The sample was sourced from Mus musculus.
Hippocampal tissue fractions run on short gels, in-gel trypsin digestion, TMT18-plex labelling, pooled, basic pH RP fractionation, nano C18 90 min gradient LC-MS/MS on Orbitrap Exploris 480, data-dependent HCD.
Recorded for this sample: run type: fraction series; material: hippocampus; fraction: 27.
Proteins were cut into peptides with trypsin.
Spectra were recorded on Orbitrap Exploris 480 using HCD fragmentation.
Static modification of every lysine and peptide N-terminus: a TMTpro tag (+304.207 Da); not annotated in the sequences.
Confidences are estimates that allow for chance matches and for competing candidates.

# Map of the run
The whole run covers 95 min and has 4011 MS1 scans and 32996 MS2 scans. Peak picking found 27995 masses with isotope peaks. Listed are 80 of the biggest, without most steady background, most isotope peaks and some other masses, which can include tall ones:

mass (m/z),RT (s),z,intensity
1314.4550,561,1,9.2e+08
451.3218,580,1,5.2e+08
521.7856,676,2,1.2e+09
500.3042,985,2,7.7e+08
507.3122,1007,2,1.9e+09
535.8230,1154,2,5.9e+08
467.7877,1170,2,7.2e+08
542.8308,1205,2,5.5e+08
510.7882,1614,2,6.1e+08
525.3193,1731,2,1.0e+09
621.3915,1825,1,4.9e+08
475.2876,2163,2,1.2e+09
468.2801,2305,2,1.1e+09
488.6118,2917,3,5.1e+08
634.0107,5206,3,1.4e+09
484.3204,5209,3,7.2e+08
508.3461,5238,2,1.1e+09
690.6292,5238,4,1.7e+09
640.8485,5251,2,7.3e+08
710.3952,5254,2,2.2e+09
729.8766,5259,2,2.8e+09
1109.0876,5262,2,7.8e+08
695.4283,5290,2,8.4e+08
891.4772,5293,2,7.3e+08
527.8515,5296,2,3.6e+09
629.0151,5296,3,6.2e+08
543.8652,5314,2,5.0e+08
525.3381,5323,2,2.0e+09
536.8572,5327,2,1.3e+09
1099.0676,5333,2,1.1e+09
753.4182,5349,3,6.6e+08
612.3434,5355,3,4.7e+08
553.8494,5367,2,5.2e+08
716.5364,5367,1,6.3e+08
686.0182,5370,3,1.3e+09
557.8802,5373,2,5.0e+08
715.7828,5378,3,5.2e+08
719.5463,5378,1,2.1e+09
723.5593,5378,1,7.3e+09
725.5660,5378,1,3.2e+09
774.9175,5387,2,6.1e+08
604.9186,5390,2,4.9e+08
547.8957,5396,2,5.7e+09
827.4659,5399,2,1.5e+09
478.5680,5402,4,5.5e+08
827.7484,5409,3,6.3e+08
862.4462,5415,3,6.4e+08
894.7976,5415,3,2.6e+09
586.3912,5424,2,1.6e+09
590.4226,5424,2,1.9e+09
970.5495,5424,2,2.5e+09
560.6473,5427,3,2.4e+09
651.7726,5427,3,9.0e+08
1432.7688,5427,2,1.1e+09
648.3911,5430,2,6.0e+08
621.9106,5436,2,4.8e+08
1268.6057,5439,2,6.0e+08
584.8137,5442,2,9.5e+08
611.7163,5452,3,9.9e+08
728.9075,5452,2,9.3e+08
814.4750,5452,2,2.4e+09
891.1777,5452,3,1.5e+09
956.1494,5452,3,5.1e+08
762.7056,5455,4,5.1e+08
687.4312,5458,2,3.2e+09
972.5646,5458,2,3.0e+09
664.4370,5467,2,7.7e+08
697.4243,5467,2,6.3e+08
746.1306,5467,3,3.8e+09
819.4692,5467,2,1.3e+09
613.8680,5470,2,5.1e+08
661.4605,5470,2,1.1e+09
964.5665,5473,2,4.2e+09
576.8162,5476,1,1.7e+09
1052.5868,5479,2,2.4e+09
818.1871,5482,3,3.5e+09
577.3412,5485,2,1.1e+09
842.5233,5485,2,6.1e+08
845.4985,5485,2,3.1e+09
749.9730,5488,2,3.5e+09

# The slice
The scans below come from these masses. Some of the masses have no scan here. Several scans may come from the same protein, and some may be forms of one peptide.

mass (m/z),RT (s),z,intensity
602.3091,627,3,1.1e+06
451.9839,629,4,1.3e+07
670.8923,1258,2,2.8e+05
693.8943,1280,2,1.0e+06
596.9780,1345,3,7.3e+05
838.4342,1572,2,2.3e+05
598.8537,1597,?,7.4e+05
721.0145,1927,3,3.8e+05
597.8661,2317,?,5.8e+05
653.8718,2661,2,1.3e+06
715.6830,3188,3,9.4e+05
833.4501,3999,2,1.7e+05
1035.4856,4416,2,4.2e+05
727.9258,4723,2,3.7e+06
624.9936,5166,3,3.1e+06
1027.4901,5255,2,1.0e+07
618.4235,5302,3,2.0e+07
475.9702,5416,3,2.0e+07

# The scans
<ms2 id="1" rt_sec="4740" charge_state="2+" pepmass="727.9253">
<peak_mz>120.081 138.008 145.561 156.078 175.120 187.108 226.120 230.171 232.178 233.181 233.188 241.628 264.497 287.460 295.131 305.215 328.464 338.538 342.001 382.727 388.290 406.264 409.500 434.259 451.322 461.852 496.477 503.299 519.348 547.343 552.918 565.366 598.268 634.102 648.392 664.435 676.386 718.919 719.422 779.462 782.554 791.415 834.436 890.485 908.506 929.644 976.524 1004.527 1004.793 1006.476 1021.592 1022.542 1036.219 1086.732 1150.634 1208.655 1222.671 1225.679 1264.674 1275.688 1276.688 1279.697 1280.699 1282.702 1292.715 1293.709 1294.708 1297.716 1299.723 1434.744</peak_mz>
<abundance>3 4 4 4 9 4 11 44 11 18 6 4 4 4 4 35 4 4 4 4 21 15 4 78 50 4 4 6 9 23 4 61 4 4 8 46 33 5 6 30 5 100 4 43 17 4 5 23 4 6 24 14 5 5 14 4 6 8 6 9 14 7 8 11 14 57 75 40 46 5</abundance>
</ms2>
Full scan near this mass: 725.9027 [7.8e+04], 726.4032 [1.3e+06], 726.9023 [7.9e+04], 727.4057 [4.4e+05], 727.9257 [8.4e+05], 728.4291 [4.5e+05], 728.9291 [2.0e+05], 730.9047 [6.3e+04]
Peak identities:
791.415 b4+
434.259 b1+
565.366 y2+
451.322 y1+
664.435 y3+
890.485 b5+
305.215 intact tag
676.386 b3+
779.462 y4+
1021.592 y6+
1004.527 b6+
547.343 b2+
908.506 y5+
406.264 a1+
519.348 a2+
648.392 a3+
719.422 parent-H2O++ 13C
718.919 parent-H2O++
Proposed peptide: ELEDVNK (confidence 0.99)
Protein: 3',5'-cyclic-AMP phosphodiesterase 4D (Pde4d, Q01063)

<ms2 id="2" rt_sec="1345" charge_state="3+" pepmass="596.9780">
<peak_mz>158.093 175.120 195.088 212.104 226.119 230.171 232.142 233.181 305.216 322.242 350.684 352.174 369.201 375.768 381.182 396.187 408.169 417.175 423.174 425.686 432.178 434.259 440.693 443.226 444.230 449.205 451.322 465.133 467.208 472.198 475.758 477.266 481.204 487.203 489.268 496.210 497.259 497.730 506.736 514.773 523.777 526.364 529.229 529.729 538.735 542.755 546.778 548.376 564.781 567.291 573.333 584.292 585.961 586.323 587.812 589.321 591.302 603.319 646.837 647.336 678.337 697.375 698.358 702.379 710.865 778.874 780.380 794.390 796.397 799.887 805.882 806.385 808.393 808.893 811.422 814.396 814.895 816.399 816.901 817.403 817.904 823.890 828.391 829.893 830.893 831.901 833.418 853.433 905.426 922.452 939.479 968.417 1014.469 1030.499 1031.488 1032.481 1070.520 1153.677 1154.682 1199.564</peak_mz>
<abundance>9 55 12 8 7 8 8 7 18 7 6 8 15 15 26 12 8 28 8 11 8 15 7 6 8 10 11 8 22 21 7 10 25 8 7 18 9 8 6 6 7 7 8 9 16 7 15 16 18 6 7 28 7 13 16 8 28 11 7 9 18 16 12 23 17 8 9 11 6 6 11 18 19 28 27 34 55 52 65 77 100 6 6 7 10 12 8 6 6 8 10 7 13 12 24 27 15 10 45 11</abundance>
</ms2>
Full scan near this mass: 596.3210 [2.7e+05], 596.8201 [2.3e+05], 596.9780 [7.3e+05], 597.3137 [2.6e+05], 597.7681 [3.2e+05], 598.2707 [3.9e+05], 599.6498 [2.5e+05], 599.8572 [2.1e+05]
Peak identities:
175.120 y1+
584.292 y5+
591.302 parent-NH3+++
811.422 y7+
702.379 b3-NH3+
305.216 intact tag
678.337 y11++
710.865 b9++
697.375 y6+
434.259 b1+
369.201 y3+
546.778 b6++
1070.520 y9+
603.319 b7++
1199.564 y10+
794.390 y7-NH3+
939.479 y8+
497.259 y4+
158.093 y1-NH3+
647.336 b8++ 13C
232.142 y2+
922.452 y8-NH3+
352.174 y3-NH3+
833.418 b4-NH3+
646.837 b8++
573.333 b2-NH3+
443.226 QNLS internal
Proposed peptide: EREMQNLSQHGR (confidence 0.99)
Protein: Secretory carrier-associated membrane protein 1 (Scamp1, Q8K021)

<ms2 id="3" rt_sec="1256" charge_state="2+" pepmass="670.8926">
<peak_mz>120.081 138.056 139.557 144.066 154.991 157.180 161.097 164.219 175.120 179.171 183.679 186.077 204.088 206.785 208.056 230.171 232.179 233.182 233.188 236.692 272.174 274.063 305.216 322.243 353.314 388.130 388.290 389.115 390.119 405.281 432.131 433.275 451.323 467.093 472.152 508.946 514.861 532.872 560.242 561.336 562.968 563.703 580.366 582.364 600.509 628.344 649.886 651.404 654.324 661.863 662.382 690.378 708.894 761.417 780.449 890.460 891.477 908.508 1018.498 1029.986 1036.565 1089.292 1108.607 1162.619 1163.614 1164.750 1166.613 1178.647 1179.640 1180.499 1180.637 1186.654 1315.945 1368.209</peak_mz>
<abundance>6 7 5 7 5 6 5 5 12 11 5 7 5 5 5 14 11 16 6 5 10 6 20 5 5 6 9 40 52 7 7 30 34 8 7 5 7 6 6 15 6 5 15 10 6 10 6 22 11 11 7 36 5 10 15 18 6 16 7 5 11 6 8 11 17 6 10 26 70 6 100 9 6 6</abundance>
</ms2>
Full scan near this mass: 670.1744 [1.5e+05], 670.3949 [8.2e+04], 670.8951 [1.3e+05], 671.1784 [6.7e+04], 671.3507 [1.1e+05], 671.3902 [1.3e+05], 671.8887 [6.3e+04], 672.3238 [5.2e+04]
Peak identities:
690.378 b4+
451.323 y1+
433.275 b2+
651.404 y3+
305.216 intact tag
890.460 b6+
908.508 y5+
780.449 y4+
561.336 b3+
580.366 y2+
761.417 b5+
405.281 a2+
662.382 parent-NH3++
891.477 y5-NH3+
Proposed peptide: AGQEAEK (confidence 0.99)
Protein: Cyclin-dependent kinase 13 (Cdk13, Q69ZA1)

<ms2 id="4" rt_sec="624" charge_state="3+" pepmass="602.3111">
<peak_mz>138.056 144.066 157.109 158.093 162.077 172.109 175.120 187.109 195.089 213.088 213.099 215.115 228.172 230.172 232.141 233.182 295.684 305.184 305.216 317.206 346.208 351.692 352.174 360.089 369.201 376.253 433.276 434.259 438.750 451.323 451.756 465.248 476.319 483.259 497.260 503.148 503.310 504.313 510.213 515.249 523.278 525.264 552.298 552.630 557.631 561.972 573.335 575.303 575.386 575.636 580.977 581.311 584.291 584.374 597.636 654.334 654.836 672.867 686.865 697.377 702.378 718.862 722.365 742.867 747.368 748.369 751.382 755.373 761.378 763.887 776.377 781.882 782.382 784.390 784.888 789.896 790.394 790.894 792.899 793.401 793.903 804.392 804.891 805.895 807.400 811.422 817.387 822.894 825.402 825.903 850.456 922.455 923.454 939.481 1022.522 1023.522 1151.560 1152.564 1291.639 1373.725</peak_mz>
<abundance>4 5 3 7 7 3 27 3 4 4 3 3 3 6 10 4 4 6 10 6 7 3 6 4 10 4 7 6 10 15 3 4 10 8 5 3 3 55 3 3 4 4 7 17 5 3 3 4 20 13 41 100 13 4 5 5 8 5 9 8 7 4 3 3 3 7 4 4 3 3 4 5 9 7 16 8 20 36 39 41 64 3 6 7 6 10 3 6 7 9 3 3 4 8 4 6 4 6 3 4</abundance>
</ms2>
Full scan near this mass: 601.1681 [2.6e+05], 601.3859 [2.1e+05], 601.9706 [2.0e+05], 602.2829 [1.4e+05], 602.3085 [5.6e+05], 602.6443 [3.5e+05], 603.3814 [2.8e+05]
Relative to scan 2, the neutral mass is about 16.00 Da heavier. Shared peaks include scan 2's y1+, y2+, y3+, y4+, y5+, y6+, y7+ and y8+. Moved by the same mass, divided by the ion's charge: scan 2's b8++ to 654.836, b9++ to 718.862.
Peak identities:
580.977 parent-CH4SO+++
175.120 y1+
584.291 y5+
232.141 y2+
811.422 y7+
369.201 y3+
305.216 intact tag
697.377 y6+
939.481 y8+
654.836 b8++
158.093 y1-NH3+
702.378 b3-NH3+
352.174 y3-NH3+
434.259 b1+
1023.522 y9-CH4SO+ 13C
497.260 y4+
1022.522 y9-CH4SO+
718.862 b9++
295.684 b2++
1151.560 y10-CH4SO+
922.455 y8-NH3+
351.692 b3-NH3++
573.335 b2-NH3+
157.109 y1-H2O+
1291.639 b8-NH3+
215.115 y2-NH3+
Proposed peptide: EREM(ox)QNLSQHGR (confidence 0.99)
Protein: Secretory carrier-associated membrane protein 1 (Scamp1, Q8K021)

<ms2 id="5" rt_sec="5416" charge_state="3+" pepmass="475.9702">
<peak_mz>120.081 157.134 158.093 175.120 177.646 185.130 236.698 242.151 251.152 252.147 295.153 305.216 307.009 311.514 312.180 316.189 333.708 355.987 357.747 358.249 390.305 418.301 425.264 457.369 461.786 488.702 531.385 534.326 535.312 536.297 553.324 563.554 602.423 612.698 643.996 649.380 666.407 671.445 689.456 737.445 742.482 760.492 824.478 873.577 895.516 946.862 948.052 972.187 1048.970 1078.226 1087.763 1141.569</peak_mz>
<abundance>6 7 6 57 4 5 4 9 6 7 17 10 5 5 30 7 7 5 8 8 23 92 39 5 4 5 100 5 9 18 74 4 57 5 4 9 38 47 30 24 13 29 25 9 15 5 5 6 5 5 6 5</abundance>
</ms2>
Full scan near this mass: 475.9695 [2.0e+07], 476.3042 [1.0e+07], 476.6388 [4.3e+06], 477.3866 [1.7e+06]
Peak identities:
531.385 b2+
418.301 b1+
553.324 y4+
602.423 b3+
175.120 y1+
671.445 b4-H2O+
425.264 y3+
666.407 y5+
312.180 y2+
689.456 b4+
760.492 b5+
824.478 y7+
737.445 y6+
390.305 a1+
536.297 y4-NH3+
295.153 y2-NH3+
895.516 y8+
742.482 b5-H2O+
305.216 intact tag
649.380 y5-NH3+
873.577 b6+
242.151 LQ internal
535.312 y4-H2O+
157.134 LA-CO internal
333.708 y5++
158.093 y1-NH3+
251.152 IH internal
185.130 LA internal
Proposed peptide: LLASALQIHR (confidence 0.99)
Protein: Ectonucleoside triphosphate diphosphohydrolase 2 (Entpd2, O55026)

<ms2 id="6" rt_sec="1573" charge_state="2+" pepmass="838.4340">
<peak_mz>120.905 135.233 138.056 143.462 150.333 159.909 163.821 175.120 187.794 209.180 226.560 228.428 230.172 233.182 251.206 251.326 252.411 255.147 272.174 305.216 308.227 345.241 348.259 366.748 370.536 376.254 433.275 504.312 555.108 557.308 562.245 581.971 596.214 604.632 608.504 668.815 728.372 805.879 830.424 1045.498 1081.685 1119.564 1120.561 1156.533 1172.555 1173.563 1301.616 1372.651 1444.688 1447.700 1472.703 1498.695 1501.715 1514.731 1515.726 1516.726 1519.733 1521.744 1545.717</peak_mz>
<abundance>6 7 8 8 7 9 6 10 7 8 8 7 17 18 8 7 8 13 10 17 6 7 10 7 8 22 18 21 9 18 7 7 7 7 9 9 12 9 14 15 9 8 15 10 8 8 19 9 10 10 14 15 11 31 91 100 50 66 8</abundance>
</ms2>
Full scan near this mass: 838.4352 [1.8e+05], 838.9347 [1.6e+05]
Peak identities:
376.254 b1+
504.312 b2+
557.308 y5+
305.216 intact tag
255.147 y2-NH3+
728.372 y7+
272.174 y2+
175.120 y1+
348.259 a1+
1119.564 b8+
1173.563 y11+ 13C
1172.555 y11+
Proposed peptide: AQQGQMGNPSTPR (confidence 0.99)
Protein: Serine/threonine-protein kinase LMTK1 (Aatk, Q80YE4)

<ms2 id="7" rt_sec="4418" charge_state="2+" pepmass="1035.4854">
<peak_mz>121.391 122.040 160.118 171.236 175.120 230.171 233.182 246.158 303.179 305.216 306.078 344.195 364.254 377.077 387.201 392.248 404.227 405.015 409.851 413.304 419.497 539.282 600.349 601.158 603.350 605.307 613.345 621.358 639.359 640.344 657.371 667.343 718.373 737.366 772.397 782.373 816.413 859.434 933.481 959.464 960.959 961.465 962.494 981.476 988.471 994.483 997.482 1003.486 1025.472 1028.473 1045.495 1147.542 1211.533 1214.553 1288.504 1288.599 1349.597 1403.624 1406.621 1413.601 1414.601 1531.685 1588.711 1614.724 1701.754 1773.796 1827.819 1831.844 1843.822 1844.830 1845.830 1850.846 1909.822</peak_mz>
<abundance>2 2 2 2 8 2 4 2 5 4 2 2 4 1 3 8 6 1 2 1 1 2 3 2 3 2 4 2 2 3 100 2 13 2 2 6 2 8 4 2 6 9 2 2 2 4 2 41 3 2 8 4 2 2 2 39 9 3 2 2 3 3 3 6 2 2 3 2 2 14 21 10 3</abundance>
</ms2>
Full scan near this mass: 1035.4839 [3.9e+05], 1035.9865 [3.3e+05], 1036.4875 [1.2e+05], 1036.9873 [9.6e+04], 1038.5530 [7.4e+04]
Peak identities:
657.371 y7+
1003.486 parent-CH4SO++
1288.599 y13+
718.373 b4-CH4SO+
1349.597 b10-CH4SO+
175.120 y1+
392.248 b1+
1045.495 y11+
859.434 y9+
782.373 b4+
1614.724 y16-CH4SO+
404.227 y4+
303.179 y3+
364.254 a1+
1147.542 b8-CH4SO+
305.216 intact tag
387.201 y4-NH3+
640.344 y7-NH3+
1025.472 b6+
1531.685 y15+
603.350 b3-CH4SO+
1414.601 b10+ 13C
600.349 y6+
1403.624 y14+
1028.473 y11-NH3+
997.482 a6+
539.282 b2+
1214.553 y12-NH3+
988.471 y10+
1406.621 b11-CH4SO+
1413.601 b10+
1831.844 b16-CH4SO+
1211.533 b8+
639.359 y7-H2O+
772.397 y8+
667.343 b3+
246.158 y2+
Proposed peptide: SM(ox)QDGWGESDGPVTGAR (confidence 0.99)
Protein: Trinucleotide repeat-containing gene 6B protein (Tnrc6b, Q8BKI2)

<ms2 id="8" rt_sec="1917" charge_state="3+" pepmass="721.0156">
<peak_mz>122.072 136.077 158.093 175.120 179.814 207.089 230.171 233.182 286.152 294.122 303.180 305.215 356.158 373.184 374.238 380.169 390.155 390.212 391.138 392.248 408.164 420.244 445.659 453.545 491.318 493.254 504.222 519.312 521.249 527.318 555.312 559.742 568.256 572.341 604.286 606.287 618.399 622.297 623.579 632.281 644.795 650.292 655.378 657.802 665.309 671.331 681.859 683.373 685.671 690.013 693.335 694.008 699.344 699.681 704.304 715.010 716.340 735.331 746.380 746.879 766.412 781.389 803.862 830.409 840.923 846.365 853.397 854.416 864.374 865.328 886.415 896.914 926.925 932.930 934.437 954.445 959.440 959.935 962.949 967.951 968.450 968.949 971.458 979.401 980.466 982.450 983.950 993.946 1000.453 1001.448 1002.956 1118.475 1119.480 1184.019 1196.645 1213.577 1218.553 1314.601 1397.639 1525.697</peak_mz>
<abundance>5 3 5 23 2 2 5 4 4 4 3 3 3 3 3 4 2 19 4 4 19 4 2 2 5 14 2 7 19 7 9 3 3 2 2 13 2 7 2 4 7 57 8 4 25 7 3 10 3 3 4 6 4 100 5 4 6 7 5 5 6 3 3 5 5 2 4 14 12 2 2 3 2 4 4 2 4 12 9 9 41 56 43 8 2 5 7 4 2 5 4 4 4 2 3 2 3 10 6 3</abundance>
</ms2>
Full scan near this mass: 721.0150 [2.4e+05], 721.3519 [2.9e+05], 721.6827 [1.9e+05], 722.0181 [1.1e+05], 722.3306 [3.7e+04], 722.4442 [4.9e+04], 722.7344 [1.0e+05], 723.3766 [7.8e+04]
Peak identities:
699.681 parent-CH4SO+++
175.120 y1+
390.212 y3+
606.287 y5+
864.374 y7+
1314.601 y11-NH3+
683.373 b3+
555.312 b2+
979.401 y8+
655.378 a3+
527.318 a2+
735.331 y6+
766.412 b4-CH4SO+
158.093 y1-NH3+
830.409 b4+
1119.480 y9-NH3+ 13C
392.248 b1+
715.010 parent-H2O+++
657.802 y11-NH3++
286.152 y2-NH3+
1118.475 y9-NH3+
136.077 imm(Y)
803.862 y13++
559.742 y9-NH3++
373.184 y3-NH3+
305.215 intact tag
568.256 y9++
303.180 y2+
846.365 y7-H2O+
886.415 b12++
Proposed peptide: SYQM(ox)PVRDEESESQR (confidence 0.99)
Protein: Protein phosphatase 1 regulatory subunit 12C (Ppp1r12c, Q3UMT1)

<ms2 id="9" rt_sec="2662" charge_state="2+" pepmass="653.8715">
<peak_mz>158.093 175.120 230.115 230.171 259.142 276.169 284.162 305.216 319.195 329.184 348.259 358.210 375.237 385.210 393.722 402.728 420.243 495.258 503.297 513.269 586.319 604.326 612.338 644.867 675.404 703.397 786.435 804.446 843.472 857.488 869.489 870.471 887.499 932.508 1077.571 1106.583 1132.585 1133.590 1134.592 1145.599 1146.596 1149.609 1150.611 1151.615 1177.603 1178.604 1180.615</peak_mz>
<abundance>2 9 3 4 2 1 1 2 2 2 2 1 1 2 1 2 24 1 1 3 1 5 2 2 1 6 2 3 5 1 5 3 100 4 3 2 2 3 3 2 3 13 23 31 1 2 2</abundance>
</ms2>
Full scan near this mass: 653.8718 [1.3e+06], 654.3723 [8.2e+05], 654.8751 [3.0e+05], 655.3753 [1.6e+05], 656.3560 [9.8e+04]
Peak identities:
887.499 y8+
420.243 b1+
175.120 y1+
703.397 b4+
604.326 b3+
869.489 y8-H2O+
932.508 b6+
870.471 y8-NH3+
230.115 TQ internal
804.446 b5+
513.269 PSVTQ internal
612.338 PSVTQV internal
644.867 parent-H2O++
259.142 y2-NH3+
329.184 VTQ internal
305.216 intact tag
158.093 y1-NH3+
786.435 b5-H2O+
385.210 PSVT internal
586.319 b3-H2O+
675.404 a4+
503.297 y4+
276.169 y2+
284.162 PSV internal
358.210 y3-NH3+
375.237 y3+
Proposed peptide: DPSVTQVTR (confidence 0.99)
Protein: Secretory carrier-associated membrane protein 1 (Scamp1, Q8K021)

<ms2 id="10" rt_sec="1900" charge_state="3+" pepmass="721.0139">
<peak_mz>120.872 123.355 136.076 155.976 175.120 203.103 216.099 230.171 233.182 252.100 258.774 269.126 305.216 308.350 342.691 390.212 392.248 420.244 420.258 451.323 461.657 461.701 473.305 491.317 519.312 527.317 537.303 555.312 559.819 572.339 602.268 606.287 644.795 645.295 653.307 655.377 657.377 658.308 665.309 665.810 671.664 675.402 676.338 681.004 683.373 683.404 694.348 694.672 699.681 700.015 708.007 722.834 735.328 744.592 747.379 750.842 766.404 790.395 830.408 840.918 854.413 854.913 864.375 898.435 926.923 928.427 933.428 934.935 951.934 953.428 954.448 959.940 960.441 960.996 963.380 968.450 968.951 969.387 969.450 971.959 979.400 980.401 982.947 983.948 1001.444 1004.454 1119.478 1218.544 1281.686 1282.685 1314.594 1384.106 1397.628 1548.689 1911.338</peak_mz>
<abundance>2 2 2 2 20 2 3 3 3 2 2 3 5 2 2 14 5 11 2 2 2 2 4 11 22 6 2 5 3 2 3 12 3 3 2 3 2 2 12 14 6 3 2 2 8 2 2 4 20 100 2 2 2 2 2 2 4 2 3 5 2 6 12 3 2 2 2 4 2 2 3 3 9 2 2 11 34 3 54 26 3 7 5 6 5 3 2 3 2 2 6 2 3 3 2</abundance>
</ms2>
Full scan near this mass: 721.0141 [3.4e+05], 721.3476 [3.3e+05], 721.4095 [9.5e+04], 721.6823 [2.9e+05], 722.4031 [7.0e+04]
Same precursor as scan 8 and at about the same time. Recurring here: scan 8's b3+, b4+, y1+, y3+, y5+, y6+, y7+ and y8+.
Peak identities:
699.681 parent-CH4SO+++
175.120 y1+
390.212 y3+
864.375 y7+
606.287 y5+
683.373 b3+
527.317 a2+
1314.594 y11-NH3+
392.248 b1+
555.312 b2+
305.216 intact tag
766.404 b4-CH4SO+
655.377 a3+
979.400 y8+
830.408 b4+
735.328 y6+
136.076 imm(Y)
537.303 b2-H2O+
Proposed peptide: SYQM(ox)PVRDEESESQR (confidence 0.99)
Protein: Protein phosphatase 1 regulatory subunit 12C (Ppp1r12c, Q3UMT1)

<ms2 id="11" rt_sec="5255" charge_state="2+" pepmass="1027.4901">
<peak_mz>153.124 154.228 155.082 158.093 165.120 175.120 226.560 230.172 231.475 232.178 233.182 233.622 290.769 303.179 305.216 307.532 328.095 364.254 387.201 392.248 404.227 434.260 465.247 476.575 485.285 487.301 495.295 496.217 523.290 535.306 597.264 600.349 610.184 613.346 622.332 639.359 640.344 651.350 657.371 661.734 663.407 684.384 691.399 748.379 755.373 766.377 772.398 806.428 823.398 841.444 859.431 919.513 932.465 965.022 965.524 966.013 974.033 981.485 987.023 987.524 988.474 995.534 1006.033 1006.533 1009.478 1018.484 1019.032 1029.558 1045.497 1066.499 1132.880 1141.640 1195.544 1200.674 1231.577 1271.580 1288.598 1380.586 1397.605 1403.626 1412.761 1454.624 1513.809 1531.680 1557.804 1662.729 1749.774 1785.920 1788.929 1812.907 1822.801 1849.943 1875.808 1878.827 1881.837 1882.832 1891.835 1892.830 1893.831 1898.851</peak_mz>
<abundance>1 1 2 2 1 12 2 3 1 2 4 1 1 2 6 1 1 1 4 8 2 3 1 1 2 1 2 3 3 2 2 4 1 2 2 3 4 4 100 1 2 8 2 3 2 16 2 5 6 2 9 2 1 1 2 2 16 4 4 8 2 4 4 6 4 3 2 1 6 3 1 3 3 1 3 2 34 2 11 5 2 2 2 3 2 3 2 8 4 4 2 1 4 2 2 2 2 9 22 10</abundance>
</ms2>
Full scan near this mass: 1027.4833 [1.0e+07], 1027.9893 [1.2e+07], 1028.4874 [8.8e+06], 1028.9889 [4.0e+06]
Against scan 7, the neutral mass is about 15.99 Da lighter. The peaks in common include that scan's y7+, y8+, y9+, y10+, y11+, y13+, y14+ and y15+. Shifted by that mass: that scan's b2+ to 523.290, b3+ to 651.350, b4+ to 766.377, b6+ to 1009.478, b8+ to 1195.544.
Peak identities:
657.371 y7+
1288.598 y13+
766.377 b4+
175.120 y1+
1397.605 b10+
859.431 y9+
392.248 b1+
823.398 b5+
1045.497 y11+
305.216 intact tag
1403.626 y14+
1009.478 b6+
651.350 b3+
387.201 y4-NH3+
981.485 a6+
600.349 y6+
640.344 y7-NH3+
1018.484 parent-H2O++
1231.577 y12+
639.359 y7-H2O+
1066.499 b7+
1195.544 b8+
1531.680 y15+
523.290 b2+
1662.729 y16+
1271.580 y13-NH3+
1454.624 b11+
404.227 y4+
772.398 y8+
988.474 y10+
158.093 y1-NH3+
303.179 y3+
155.082 GP internal
755.373 y8-NH3+
495.295 a2+
1380.586 b10-NH3+
485.285 y5-H2O+
364.254 a1+
Proposed peptide: SMQDGWGESDGPVTGAR (confidence 0.99)
Protein: Trinucleotide repeat-containing gene 6B protein (Tnrc6b, Q8BKI2)

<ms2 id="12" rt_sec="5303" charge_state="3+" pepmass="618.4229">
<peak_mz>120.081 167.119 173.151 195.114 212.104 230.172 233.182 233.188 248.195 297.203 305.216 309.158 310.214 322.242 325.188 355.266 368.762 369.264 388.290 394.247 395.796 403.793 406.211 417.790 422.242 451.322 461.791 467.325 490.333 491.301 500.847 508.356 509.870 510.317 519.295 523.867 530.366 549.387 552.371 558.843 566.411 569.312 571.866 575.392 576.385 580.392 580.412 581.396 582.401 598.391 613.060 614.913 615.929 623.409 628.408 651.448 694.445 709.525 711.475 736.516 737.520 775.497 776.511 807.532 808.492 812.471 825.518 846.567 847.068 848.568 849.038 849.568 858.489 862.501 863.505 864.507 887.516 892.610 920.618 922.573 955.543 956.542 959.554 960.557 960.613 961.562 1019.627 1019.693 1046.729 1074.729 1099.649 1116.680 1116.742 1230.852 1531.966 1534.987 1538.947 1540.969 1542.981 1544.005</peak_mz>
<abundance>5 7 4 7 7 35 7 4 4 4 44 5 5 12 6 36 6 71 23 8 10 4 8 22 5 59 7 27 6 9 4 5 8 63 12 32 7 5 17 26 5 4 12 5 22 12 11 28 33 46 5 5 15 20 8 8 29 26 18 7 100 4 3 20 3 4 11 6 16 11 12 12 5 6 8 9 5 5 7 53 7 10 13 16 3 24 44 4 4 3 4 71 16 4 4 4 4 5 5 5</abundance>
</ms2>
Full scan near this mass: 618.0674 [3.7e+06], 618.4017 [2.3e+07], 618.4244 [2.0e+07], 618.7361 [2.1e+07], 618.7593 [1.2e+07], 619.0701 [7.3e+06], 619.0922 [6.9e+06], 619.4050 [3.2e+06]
Peak identities:
737.520 b1+
369.264 b1++
451.322 y1+
305.216 intact tag
523.867 b4++
694.445 y4+
467.325 b3++
709.525 a1+
417.790 b2++
623.409 y3+
807.532 y5+
552.371 y2+
1116.742 y8+
615.929 b6++
580.412 b5++
651.448 b7++
920.618 y6+
310.214 PVI internal
1230.852 b6+
1046.729 b4+
1019.693 y7+
Proposed peptide: KPVIIAATK (confidence 0.99)
Protein: Rho GTPase-activating protein 5 (Arhgap5, P97393)

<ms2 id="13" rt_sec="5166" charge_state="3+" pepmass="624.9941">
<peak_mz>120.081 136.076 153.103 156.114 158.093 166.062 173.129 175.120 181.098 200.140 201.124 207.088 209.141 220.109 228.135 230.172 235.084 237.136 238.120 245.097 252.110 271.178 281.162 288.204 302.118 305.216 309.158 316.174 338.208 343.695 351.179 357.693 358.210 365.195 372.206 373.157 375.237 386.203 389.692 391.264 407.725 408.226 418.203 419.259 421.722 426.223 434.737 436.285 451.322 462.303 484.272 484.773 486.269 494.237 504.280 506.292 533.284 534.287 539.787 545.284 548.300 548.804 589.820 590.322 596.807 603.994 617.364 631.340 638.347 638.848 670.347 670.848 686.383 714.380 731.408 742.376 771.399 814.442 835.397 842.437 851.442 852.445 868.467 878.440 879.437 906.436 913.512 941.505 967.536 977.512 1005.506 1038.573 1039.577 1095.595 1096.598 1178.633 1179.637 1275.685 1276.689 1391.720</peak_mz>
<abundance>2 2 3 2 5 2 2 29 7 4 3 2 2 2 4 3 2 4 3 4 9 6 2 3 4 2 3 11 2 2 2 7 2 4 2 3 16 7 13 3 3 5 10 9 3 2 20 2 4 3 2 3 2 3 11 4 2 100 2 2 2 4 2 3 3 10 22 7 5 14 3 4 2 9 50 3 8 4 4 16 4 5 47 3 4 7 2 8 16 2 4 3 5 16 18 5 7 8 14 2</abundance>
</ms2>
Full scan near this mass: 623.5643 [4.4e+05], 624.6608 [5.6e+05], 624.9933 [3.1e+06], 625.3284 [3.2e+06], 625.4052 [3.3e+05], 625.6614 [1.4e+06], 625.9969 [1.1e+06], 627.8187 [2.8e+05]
Peak identities:
534.287 b2+
731.408 y6+
868.467 y7+
175.120 y1+
617.364 y5+
434.737 y7++
1096.598 y10+ 13C
375.237 y3+
842.437 b6-CH4SO+
967.536 y8+
1095.595 y10+
504.280 y4+
419.259 b1+
252.110 HN internal
714.380 y6-NH3+
1275.685 y12-CH4SO+
771.399 b5-CH4SO+
941.505 b7-CH4SO+
631.340 b3+
906.436 b6+
1179.637 y11-CH4SO+ 13C
357.693 y6-NH3++
271.178 y2-NH3+
638.347 y12-CH4SO++
158.093 y1-NH3+
1178.633 y11-CH4SO+
506.292 a2+
237.136 VH internal
835.397 b5+
365.195 HNI internal
245.097 PM(ox) internal
302.118 PM(ox)G internal
670.848 y12++ 13C
1005.506 b7+
228.135 NI internal
851.442 y7-NH3+
200.140 NI-CO internal
878.440 a6+
494.237 HNIE internal
1038.573 y9+
670.347 y12++
288.204 y2+
373.157 PM(ox)GA internal
201.124 SL internal
391.264 a1+
484.773 y8++ 13C
484.272 y8++
426.223 y7-NH3++
548.300 y10++
358.210 y3-NH3+
209.141 VH-CO internal
351.179 VHN internal
539.787 y10-NH3++
173.129 SL-CO internal
486.269 y4-H2O+
305.216 intact tag
977.512 a7+
Proposed peptide: NDPM(ox)GAVHNIESLR (confidence 0.99)
Protein: Mitochondrial chaperone BCS1 (Bcs1l, Q9CZP5)

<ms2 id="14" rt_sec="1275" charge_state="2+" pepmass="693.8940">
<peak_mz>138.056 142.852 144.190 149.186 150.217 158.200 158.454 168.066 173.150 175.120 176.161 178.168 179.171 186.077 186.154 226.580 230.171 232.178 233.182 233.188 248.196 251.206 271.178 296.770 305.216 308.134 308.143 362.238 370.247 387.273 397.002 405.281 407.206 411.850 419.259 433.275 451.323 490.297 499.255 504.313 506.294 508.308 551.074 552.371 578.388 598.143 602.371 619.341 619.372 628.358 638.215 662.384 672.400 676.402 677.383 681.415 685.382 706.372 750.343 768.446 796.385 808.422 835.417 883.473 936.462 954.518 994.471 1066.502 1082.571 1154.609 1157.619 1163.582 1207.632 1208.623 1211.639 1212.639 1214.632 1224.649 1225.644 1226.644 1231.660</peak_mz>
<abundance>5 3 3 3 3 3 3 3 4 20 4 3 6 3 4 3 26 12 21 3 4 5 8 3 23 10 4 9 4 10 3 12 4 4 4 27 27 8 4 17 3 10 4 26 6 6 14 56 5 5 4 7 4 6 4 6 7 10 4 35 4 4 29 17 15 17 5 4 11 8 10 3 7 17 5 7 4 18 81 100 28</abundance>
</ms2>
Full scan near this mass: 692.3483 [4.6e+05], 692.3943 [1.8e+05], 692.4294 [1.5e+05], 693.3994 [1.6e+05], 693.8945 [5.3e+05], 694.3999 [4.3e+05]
Peak identities:
619.341 b3+
768.446 y4+
835.417 b5+
451.323 y1+
433.275 b1+
552.371 y2+
305.216 intact tag
954.518 y6+
504.313 b2+
883.473 y5+
936.462 b6+
405.281 a1+
706.372 b4+
685.382 parent-NH3++
681.415 y3+
Proposed peptide: QADSETK (confidence 0.99)
Protein: Nucleolar RNA helicase 2 (Ddx21, Q9JIK5)

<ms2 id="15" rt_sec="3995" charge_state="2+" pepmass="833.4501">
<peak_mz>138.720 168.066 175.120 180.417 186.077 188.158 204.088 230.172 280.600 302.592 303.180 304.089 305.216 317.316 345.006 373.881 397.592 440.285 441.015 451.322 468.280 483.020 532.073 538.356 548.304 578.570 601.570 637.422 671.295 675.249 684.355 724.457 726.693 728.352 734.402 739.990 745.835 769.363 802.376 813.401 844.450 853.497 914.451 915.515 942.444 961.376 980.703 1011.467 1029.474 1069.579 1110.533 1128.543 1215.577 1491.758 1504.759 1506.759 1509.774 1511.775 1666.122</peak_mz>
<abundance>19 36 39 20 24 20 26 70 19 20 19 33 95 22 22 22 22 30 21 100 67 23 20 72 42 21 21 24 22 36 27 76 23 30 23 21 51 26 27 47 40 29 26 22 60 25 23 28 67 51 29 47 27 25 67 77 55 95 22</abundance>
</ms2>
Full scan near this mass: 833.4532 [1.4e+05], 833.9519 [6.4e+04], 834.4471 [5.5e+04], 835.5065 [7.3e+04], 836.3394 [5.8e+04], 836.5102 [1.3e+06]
Peak identities:
451.322 y1+
305.216 intact tag
724.457 y4+
538.356 y2+
1029.474 b6+
468.280 b1+
942.444 b5+
1069.579 y7+
813.401 b4+
1128.543 b7+
440.285 a1+
853.497 y5+
1110.533 b7-H2O+
1011.467 b6-H2O+
684.355 b3+
1215.577 b8+
914.451 a5+
637.422 y3+
Proposed peptide: YESEESVSK (confidence 0.99)
Protein: Lysosomal-trafficking regulator (Lyst, P97412)

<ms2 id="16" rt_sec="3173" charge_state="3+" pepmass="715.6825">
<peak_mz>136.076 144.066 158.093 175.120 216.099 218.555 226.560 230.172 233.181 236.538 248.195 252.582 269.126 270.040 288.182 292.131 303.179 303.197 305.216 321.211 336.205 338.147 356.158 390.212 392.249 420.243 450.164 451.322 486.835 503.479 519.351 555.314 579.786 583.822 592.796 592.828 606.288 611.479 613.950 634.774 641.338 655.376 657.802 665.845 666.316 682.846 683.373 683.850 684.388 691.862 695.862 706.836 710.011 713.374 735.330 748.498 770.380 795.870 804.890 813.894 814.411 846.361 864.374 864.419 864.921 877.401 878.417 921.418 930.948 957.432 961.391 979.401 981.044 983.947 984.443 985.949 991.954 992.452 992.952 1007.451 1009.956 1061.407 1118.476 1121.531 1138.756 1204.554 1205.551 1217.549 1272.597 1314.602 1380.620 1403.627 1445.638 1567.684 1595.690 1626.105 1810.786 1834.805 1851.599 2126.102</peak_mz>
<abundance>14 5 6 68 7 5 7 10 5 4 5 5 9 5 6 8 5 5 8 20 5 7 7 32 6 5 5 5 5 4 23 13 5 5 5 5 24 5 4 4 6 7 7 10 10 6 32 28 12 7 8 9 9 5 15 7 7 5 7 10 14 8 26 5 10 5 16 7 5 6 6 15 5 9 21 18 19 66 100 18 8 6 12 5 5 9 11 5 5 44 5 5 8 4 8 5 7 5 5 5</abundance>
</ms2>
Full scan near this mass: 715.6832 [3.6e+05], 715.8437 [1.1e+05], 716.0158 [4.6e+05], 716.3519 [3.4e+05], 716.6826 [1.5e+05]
Against scan 10, the neutral mass is about 15.99 Da lighter. The peaks in common include scan 10's b2+, b3+, y1+, y3+, y5+, y6+, y7+ and y8+. Moved by the same mass: that scan's b4+ to 814.411.
Peak identities:
175.120 y1+
1314.602 y11-NH3+
390.212 y3+
683.373 b3+
864.374 y7+
606.288 y5+
878.417 b12++
735.330 y6+
979.401 y8+
814.411 b4+
136.076 imm(Y)
555.314 b2+
1118.476 y9-NH3+
666.316 y11++
813.894 b11++
710.011 parent-NH3+++
1445.638 y12-NH3+
846.361 y7-H2O+
305.216 intact tag
292.131 YQ internal
655.376 a3+
657.802 y11-NH3++
770.380 b10++
804.890 b11-H2O++
216.099 SQ internal
392.249 b1+
641.338 b8++
961.391 y8-H2O+
158.093 y1-NH3+
1217.549 y10-NH3+
303.179 y2+
877.401 y14++
795.870 y13++
583.822 b7++
Proposed peptide: SYQMPVRDEESESQR (confidence 0.99)
Protein: Protein phosphatase 1 regulatory subunit 12C (Ppp1r12c, Q3UMT1)

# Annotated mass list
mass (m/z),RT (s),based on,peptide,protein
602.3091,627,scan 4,EREM(ox)QNLSQHGR,Scamp1
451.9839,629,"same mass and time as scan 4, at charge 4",EREM(ox)QNLSQHGR,Scamp1
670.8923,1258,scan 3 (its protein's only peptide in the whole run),AGQEAEK,Cdk13 (rests on one peptide)
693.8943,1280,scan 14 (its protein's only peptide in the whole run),QADSETK,Ddx21 (rests on one peptide)
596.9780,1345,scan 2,EREMQNLSQHGR,Scamp1
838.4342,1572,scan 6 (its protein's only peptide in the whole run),AQQGQMGNPSTPR,Aatk (rests on one peptide)
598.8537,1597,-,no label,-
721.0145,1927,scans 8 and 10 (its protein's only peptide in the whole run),SYQM(ox)PVRDEESESQR,Ppp1r12c (rests on one peptide)
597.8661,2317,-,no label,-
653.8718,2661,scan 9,DPSVTQVTR,Scamp1
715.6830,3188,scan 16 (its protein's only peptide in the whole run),SYQMPVRDEESESQR,Ppp1r12c (rests on one peptide)
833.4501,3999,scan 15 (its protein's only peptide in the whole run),YESEESVSK,Lyst (rests on one peptide)
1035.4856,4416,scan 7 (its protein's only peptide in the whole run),SM(ox)QDGWGESDGPVTGAR,Tnrc6b (rests on one peptide)
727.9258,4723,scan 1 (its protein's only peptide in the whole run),ELEDVNK,Pde4d (rests on one peptide)
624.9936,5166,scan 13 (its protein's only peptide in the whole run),NDPM(ox)GAVHNIESLR,Bcs1l (rests on one peptide)
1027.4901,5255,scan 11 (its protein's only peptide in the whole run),SMQDGWGESDGPVTGAR,Tnrc6b (rests on one peptide)
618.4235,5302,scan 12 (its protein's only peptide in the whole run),KPVIIAATK,Arhgap5 (rests on one peptide)
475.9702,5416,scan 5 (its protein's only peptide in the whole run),LLASALQIHR,Entpd2 (rests on one peptide)

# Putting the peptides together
- Scans 2, 4 and 9: 2 peptides of Secretory carrier-associated membrane protein 1 (Scamp1, Q8K021). These scans cover residues 20-28 and 105-116 of its 338 residues.